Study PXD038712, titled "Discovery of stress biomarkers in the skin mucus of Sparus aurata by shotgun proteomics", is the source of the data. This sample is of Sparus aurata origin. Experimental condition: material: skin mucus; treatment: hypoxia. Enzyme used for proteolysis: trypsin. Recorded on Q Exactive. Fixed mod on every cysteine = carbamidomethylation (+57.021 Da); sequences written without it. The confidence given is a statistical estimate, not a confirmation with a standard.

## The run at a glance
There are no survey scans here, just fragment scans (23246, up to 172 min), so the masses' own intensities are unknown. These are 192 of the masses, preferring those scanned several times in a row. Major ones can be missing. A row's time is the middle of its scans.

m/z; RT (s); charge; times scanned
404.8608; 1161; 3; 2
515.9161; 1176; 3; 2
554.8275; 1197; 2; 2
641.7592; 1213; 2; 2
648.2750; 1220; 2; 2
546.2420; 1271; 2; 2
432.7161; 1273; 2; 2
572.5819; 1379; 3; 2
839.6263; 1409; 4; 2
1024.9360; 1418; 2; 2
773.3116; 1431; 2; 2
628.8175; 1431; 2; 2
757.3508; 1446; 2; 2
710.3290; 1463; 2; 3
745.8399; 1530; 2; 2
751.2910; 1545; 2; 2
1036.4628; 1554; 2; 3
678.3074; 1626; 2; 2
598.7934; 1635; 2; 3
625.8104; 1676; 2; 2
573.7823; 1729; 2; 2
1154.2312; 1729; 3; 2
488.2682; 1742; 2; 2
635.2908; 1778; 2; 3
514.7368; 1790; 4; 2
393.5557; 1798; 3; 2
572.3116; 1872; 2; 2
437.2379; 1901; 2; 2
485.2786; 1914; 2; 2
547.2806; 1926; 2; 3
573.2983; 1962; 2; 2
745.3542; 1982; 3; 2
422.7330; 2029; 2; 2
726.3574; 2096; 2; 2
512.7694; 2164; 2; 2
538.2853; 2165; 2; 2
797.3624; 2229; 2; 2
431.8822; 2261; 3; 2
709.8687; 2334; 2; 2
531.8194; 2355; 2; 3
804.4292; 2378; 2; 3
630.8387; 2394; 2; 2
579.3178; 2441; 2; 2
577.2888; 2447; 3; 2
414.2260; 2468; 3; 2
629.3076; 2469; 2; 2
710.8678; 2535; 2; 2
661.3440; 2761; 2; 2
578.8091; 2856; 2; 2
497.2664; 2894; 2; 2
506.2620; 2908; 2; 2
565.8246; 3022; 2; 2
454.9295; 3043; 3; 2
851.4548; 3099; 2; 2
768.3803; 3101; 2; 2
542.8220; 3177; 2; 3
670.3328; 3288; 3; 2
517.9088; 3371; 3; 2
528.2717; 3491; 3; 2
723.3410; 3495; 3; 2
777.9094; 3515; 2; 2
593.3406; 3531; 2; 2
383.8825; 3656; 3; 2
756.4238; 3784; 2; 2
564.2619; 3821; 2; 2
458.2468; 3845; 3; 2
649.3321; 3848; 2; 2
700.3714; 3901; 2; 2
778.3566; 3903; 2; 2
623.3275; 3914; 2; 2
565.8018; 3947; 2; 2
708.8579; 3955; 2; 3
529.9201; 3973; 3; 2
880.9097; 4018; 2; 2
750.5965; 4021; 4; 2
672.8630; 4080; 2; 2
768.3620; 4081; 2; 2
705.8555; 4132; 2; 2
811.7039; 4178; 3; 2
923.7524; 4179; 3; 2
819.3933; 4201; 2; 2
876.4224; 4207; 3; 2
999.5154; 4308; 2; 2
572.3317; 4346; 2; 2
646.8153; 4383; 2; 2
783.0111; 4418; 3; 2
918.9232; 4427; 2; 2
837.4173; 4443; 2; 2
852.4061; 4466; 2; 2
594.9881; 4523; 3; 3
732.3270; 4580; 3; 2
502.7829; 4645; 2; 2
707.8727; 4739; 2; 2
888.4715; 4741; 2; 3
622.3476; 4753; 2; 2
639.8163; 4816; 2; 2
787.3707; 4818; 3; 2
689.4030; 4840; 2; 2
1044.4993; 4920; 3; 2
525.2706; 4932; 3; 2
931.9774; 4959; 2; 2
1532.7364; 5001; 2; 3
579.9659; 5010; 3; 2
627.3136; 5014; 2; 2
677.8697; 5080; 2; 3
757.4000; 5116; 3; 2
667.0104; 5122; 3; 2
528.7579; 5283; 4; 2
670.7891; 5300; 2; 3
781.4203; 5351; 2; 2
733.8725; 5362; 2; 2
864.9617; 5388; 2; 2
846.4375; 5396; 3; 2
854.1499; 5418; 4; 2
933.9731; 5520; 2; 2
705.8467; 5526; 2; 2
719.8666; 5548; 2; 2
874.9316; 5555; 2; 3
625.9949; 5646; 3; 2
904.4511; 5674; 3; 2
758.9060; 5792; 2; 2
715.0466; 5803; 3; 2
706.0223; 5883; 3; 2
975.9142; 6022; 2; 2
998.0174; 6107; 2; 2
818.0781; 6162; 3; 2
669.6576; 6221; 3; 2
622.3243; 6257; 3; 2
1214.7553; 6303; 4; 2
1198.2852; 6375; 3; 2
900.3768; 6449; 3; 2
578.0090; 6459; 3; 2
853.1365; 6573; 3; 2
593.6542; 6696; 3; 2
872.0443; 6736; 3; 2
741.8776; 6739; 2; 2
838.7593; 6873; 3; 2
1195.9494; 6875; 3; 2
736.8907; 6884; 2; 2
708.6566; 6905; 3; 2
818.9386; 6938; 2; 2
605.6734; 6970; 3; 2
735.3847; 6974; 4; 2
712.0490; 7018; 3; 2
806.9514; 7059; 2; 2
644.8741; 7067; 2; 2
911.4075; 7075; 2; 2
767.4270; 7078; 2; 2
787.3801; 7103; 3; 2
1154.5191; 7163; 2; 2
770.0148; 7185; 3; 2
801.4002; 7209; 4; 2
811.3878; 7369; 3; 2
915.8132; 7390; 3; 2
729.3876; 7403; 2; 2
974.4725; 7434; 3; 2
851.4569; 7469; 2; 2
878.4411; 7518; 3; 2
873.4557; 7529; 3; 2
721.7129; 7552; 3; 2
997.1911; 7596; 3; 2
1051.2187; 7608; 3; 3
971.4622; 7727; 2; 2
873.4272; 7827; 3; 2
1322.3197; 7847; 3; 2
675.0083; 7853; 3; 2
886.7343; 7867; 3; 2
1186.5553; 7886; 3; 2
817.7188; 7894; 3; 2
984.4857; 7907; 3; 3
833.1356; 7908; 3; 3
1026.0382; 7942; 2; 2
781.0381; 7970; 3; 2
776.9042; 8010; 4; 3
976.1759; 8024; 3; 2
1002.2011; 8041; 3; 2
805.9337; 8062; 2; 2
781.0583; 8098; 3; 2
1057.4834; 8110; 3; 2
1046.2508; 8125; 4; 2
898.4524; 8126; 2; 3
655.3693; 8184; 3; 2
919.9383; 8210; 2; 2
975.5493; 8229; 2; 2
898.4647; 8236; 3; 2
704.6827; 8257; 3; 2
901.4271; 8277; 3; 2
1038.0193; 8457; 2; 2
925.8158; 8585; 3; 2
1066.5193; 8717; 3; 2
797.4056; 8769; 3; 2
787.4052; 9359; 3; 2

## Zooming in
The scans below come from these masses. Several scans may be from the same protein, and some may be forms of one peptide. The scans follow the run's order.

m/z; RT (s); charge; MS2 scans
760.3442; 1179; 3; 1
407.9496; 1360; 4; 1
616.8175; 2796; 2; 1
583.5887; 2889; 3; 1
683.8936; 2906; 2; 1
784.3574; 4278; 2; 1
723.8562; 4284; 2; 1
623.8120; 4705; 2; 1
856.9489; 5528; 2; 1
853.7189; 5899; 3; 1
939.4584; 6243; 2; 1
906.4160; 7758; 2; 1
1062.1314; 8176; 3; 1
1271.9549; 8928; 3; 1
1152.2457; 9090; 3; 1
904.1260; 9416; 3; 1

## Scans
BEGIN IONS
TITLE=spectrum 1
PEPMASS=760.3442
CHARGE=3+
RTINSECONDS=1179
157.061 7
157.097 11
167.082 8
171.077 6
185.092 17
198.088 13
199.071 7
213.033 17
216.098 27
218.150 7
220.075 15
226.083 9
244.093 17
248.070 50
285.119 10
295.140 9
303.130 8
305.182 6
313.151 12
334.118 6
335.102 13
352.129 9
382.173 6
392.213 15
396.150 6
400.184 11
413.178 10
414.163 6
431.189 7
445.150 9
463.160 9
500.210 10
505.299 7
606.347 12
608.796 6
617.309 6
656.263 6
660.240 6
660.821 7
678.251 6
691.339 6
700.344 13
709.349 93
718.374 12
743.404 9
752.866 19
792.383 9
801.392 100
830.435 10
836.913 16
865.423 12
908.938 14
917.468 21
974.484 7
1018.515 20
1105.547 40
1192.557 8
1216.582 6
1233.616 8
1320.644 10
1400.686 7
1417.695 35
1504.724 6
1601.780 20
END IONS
Ions assigned: nothing assigned
Plausible peptides: unassigned

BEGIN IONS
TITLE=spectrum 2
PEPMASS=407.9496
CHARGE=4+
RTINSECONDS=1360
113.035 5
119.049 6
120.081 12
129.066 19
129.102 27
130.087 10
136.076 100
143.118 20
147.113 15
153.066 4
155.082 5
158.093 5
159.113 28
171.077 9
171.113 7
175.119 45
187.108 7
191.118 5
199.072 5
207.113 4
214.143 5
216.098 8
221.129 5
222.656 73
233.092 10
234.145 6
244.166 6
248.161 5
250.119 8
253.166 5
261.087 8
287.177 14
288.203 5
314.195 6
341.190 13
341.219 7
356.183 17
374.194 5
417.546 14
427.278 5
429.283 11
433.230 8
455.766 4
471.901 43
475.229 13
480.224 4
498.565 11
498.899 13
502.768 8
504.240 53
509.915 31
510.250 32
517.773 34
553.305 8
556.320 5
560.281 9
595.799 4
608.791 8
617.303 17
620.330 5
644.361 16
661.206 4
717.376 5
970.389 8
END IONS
Ions assigned: 136.076 is imm(Y), 158.093 is y1-NH3+, 175.119 is y1+, 199.072 is b2-NH3+, 214.143 is y3-NH3++, 216.098 is b2+, 222.656 is y3++, 287.177 is y4++, 314.195 is y2-NH3+, 341.190 is y7+++, 417.546 is y9+++, 427.278 is y3-NH3+, 433.230 is y6++, 471.901 is y10+++, 502.768 is y7-NH3++, 509.915 is y11+++, 510.250 is y11+++ isotope, 556.320 is y4-NH3+, 560.281 is y8-NH3++, 617.303 is y9-NH3++
Plausible peptides:
1. TNYNDRYEEIRR	0.99
From: 60S ribosomal protein L7a (RPL7A, A0A671W8S7)

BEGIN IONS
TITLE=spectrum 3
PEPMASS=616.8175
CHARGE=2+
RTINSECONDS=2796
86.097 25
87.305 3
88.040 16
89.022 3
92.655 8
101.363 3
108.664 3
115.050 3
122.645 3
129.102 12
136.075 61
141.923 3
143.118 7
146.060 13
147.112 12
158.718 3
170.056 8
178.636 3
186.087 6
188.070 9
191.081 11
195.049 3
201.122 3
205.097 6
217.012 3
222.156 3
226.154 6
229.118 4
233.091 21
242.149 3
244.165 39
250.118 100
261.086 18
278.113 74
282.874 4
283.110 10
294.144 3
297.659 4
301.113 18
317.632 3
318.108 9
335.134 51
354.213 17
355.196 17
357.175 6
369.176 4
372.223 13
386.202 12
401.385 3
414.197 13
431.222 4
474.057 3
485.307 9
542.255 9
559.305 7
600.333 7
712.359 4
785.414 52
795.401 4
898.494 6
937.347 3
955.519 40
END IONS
Ions assigned: 86.097 is imm(L/I), 88.040 is imm(D), 129.102 is y1-H2O+, 136.075 is imm(Y), 147.112 is y1+, 186.087 is internal GQ, 201.122 is internal DI-CO, 226.154 is y2-H2O+, 229.118 is internal DI, 242.149 is internal IQ, 244.165 is y2+, 250.118 is a2+, 261.086 is b2-NH3+, 278.113 is b2+, 301.113 is internal GQD, 318.108 is b3-NH3+, 335.134 is b3+, 354.213 is y3-H2O+, 355.196 is y3-NH3+, 357.175 is internal QDI, 372.223 is y3+, 414.197 is internal IGQD, 485.307 is y4+, 600.333 is y5+, 785.414 is y7+, 898.494 is y8+, 955.519 is y9+
Plausible peptides:
1. NYGIGQDIQPK	0.99
From: 60S ribosomal protein L7a (RPL7A, A0A671W8S7)

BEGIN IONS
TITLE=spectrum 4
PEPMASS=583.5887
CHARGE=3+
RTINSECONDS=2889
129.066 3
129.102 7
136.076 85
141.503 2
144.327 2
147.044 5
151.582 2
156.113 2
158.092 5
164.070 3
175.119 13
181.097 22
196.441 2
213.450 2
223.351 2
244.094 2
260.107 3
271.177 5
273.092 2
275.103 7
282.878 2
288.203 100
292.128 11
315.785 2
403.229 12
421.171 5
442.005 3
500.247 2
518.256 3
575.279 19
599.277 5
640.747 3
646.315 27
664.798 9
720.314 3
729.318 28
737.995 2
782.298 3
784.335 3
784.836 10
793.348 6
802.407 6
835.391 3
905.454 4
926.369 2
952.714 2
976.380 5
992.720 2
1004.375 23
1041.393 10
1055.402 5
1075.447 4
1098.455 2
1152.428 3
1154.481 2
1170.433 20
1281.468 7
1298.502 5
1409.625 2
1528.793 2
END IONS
Ions assigned: nothing assigned
Plausible peptides: no reliable match

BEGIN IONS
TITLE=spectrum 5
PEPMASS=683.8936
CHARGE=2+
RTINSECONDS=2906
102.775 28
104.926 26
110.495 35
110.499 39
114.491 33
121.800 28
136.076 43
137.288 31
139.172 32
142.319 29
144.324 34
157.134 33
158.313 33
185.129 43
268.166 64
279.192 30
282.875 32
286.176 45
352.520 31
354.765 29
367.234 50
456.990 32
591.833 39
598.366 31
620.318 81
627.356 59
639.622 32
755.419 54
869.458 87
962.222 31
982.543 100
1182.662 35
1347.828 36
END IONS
Ions assigned: 157.134 is a2+, 185.129 is b2+, 268.166 is b3-H2O+, 286.176 is b3+, 367.234 is b4-H2O+, 591.833 is y10++, 627.356 is y5+, 755.419 is y6+, 869.458 is y7+, 982.543 is y8+, 1182.662 is y10+
Plausible peptides:
1. ALTVLNQHLTTR	0.99
From: Eukaryotic translation elongation factor 1 gamma (EEF1G, A0A671VRJ6)

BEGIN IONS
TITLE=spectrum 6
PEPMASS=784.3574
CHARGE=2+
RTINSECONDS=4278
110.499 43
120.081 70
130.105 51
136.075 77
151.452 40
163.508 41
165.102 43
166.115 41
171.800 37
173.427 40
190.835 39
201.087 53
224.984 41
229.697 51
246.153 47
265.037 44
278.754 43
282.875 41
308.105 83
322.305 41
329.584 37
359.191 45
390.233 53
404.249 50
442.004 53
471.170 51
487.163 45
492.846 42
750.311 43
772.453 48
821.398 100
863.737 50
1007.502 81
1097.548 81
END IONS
Ions assigned: 120.081 is imm(F), 136.075 is imm(Y), 308.105 is b2+, 390.233 is y4+, 471.170 is b3+, 487.163 is internal CYY, 821.398 is y9+, 1097.548 is y11+
Plausible peptides:
1. FCYYIGATSDAATK	0.90
From: Mesencephalic astrocyte-derived neurotrophic factor (MANF, A0A671W811)

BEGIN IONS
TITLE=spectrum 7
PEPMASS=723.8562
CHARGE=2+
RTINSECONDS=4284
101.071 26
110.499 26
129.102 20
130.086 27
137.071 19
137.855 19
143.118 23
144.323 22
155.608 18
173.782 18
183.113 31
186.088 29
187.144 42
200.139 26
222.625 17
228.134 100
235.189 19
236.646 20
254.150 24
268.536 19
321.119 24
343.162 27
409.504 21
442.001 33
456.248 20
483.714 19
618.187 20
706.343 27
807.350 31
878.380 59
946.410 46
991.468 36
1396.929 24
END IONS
Ions assigned: 200.139 is a2+, 228.134 is b2+, 343.162 is b3+, 456.248 is b4+, 807.350 is y7+, 878.380 is y8+, 991.468 is y9+
Plausible peptides:
1. NLDLIASSEEEAR	0.90
From: Phosphoinositide phospholipase C (PLCD1, A0A671Y6Q8)

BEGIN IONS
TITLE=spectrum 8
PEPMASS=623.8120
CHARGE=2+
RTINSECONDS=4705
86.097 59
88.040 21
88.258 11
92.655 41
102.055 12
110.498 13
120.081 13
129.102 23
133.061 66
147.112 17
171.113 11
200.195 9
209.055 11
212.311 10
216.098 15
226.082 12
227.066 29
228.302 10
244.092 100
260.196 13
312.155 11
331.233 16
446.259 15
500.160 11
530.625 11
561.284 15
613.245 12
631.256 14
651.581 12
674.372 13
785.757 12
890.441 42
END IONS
Ions assigned: 86.097 is imm(L/I), 88.040 is a1+, 102.055 is imm(E), 129.102 is y1-H2O+, 147.112 is y1+, 216.098 is a2+, 226.082 is b2-H2O+, 227.066 is b2-NH3+, 244.092 is b2+, 260.196 is y2+, 331.233 is y3+, 446.259 is y4+, 561.284 is y5+, 674.372 is y6+, 890.441 is y8+
Plausible peptides:
1. DQISEIDDAIK	0.99
From: Activated RNA polymerase II transcriptional coactivator p15 (sub1, A0A671VEF8)

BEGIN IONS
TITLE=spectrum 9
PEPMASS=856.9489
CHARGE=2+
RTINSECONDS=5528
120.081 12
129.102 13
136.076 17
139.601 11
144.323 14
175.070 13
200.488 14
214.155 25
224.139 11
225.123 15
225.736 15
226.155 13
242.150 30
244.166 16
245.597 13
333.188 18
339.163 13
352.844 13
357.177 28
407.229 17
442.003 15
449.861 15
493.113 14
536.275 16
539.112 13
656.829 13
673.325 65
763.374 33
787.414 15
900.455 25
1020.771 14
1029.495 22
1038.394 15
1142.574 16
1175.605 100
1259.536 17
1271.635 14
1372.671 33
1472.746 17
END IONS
Ions assigned: 214.155 is a2+, 224.139 is b2-H2O+, 225.123 is b2-NH3+, 242.150 is b2+, 333.188 is y3+, 339.163 is internal LEN-H2O, 357.177 is internal LEN, 673.325 is y6+, 900.455 is y8+, 1029.495 is y9+, 1142.574 is y10+, 1372.671 is y12+
Plausible peptides:
1. QLVTELENLPQDASR	0.90
From: Coiled-coil domain-containing protein 22 (CCDC22, A0A671VSZ0)

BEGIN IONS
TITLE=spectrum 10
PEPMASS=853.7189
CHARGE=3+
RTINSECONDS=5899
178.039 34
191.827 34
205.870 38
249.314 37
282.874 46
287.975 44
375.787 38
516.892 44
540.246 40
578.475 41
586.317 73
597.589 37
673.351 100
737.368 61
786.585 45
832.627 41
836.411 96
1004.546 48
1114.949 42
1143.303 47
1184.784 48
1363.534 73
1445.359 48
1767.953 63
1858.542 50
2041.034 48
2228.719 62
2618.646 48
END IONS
Ions assigned: 586.317 is y5+, 673.351 is y6+, 836.411 is y7+
Plausible peptides:
1. TPNTPSEFEDDEYVVYSPDQVK	0.60
From: Poly [ADP-ribose] polymerase (parp4, A0A671Z2W0), if the peptide is right

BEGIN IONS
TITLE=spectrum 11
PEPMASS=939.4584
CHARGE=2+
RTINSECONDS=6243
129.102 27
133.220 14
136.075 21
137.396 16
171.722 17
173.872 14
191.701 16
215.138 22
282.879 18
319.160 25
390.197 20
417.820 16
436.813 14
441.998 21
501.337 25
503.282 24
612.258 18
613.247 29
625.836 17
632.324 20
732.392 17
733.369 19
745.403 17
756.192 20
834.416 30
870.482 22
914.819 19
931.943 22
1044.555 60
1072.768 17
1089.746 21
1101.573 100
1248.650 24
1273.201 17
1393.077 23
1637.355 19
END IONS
Ions assigned: 129.102 is y1-H2O+, 215.138 is a2+, 319.160 is y3+, 390.197 is y4+, 503.282 is y5+, 612.258 is b6-H2O+, 613.247 is b6-NH3+, 632.324 is y6+, 733.369 is y7+, 834.416 is y8+, 1044.555 is y10+, 1101.573 is y11+, 1248.650 is y12+
Plausible peptides:
1. ELTDNGFGPITTEIAGDK	0.99
From: Mitochondrial peptide methionine sulfoxide reductase (msraa, A0A671UEN8)

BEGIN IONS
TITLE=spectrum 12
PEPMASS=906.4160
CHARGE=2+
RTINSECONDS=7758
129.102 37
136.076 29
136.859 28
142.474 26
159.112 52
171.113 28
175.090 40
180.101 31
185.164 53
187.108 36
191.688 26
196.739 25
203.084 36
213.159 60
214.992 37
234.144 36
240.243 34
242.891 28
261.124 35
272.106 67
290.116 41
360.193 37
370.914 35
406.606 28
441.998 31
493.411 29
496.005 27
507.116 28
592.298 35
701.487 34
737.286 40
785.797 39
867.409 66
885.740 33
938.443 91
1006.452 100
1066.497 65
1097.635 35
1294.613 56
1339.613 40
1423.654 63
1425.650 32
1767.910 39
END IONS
Ions assigned: 129.102 is y1-H2O+, 175.090 is a2+, 203.084 is b2+, 234.144 is y2+, 272.106 is b3-H2O+, 290.116 is b3+, 867.409 is y7+, 938.443 is y8+, 1066.497 is y9+, 1294.613 is y11+, 1423.654 is y12+
Plausible peptides:
1. MASVEDLQAFEDELSK	0.90
From: Phospholipase A2-activating protein (PLAA, A0A671YXC1)

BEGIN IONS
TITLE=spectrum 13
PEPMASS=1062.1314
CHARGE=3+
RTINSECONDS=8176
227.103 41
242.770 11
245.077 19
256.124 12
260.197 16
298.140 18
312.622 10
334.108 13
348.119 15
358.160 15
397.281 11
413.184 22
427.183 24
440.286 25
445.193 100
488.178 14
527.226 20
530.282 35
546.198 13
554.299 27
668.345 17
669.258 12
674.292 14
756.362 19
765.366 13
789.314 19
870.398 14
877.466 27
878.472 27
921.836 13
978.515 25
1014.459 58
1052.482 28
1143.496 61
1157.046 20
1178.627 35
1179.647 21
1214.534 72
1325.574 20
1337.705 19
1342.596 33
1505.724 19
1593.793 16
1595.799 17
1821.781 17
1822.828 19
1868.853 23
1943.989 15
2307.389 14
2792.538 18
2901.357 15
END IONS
Ions assigned: nothing assigned
Plausible peptides: no reliable match

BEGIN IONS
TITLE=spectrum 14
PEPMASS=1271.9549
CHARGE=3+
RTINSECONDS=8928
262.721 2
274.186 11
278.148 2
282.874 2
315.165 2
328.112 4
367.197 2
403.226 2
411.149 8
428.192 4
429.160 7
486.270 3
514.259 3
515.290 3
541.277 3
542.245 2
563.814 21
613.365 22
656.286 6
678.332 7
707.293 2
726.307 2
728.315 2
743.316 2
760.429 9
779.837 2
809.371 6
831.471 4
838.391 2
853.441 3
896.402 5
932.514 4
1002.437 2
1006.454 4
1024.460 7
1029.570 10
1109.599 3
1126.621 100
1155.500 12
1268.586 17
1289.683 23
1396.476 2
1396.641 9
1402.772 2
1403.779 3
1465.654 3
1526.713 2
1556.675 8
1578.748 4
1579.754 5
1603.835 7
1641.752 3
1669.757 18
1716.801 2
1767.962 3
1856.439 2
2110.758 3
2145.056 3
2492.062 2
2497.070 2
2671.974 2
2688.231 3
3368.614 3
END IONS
Ions assigned: 274.186 is y2+, 315.165 is internal INS, 328.112 is internal PDD, 367.197 is internal PPTA, 403.226 is y3+, 428.192 is b3+, 429.160 is internal PDDT, 515.290 is y9++, 541.277 is b4+, 542.245 is internal PDDTI, 563.814 is y10++, 613.365 is y5+, 656.286 is internal PDDTIN, 678.332 is b5+, 760.429 is y6+, 809.371 is b6+, 831.471 is y7+, 896.402 is b7+, 932.514 is y8+, 1006.454 is b8-H2O+, 1024.460 is b8+, 1029.570 is y9+, 1109.599 is y10-NH3+, 1126.621 is y10+, 1155.500 is b9+, 1268.586 is b10+, 1289.683 is y11+, 1396.641 is b11+, 1402.772 is y12+, 1403.779 is y12+ isotope, 1556.675 is b12+, 1603.835 is y14+, 1669.757 is b13+, 2145.056 is y19+, 2688.231 is b22+, 3368.614 is y29-H2O+
Plausible peptides:
1. (ac)-AQWIHMSQMIQCLPDDTINSLYPPTAFPIEVR	0.99
From: Signal transducer and activator of transcription (stat6, A0A671XTV0)

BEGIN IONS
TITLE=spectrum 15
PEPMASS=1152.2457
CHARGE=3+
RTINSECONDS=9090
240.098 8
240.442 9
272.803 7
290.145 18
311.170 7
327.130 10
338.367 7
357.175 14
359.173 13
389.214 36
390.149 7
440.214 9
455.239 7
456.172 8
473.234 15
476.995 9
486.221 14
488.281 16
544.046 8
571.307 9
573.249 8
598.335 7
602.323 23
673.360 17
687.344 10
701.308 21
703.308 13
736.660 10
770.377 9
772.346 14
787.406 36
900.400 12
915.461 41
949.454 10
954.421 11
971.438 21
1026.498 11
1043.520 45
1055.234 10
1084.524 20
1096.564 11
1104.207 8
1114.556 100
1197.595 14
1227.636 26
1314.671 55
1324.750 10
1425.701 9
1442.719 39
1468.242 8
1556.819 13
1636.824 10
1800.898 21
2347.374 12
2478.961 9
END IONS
Ions assigned: 290.145 is y2+, 357.175 is b3+, 359.173 is internal INM, 389.214 is y3+, 486.221 is b4+, 488.281 is y4+, 573.249 is b5+, 602.323 is y5+, 673.360 is y6+, 701.308 is b6+, 770.377 is y7-NH3+, 772.346 is b7+, 787.406 is y7+, 900.400 is b8+, 915.461 is y8+, 954.421 is b9-NH3+, 971.438 is b9+, 1026.498 is y9-NH3+, 1043.520 is y9+, 1084.524 is b10+, 1114.556 is y10+, 1227.636 is y11+, 1314.671 is y12+, 1425.701 is y13-NH3+, 1442.719 is y13+, 1636.824 is b15-H2O+, 1800.898 is y16+
Plausible peptides:
1. VEQESQAQALLDQTINMLQSIAQQNANVVDR	0.99
From: Signal transducer and activator of transcription (stat6, A0A671XTV0)

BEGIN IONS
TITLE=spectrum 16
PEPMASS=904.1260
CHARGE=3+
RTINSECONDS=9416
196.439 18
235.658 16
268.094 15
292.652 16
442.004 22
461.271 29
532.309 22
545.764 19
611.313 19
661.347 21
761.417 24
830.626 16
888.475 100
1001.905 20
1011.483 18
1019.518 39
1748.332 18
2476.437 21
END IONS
Ions assigned: 461.271 is y4+, 532.309 is y5+, 888.475 is y9+, 1019.518 is y10+
Plausible peptides:
1. GPGTSFEFALTIVEELMGAEVASQVK	0.60
From: protein deglycase (PARK7, A0A671VZE2), if the peptide is right

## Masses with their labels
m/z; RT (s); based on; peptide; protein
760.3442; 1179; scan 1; not assigned; -
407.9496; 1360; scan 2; TNYNDRYEEIRR; RPL7A
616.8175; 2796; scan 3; NYGIGQDIQPK; RPL7A
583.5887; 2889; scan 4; not assigned; -
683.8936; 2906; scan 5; ALTVLNQHLTTR; EEF1G
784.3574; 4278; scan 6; FCYYIGATSDAATK; MANF
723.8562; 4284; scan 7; NLDLIASSEEEAR; PLCD1
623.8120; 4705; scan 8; DQISEIDDAIK; sub1
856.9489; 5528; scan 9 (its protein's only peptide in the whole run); QLVTELENLPQDASR; CCDC22 (rests on one peptide)
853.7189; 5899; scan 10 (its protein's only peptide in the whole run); TPNTPSEFEDDEYVVYSPDQVK (uncertain); parp4, if the peptide is right (rests on one peptide)
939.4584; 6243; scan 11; ELTDNGFGPITTEIAGDK; msraa
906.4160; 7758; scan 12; MASVEDLQAFEDELSK; PLAA
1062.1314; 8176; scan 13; not assigned; -
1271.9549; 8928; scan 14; (ac)-AQWIHMSQMIQCLPDDTINSLYPPTAFPIEVR; stat6
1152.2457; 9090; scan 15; VEQESQAQALLDQTINMLQSIAQQNANVVDR; stat6
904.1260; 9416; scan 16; GPGTSFEFALTIVEELMGAEVASQVK (uncertain); PARK7, if the peptide is right

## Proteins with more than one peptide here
- Scans 2 and 3: 2 peptides of 60S ribosomal protein L7a (RPL7A, A0A671W8S7). These scans cover residues 38-48 and 224-235 of its 266 residues.
- Scans 14 and 15: 2 peptides of Signal transducer and activator of transcription (stat6, A0A671XTV0). These scans cover residues 2-33 and 53-83 of its 759 residues.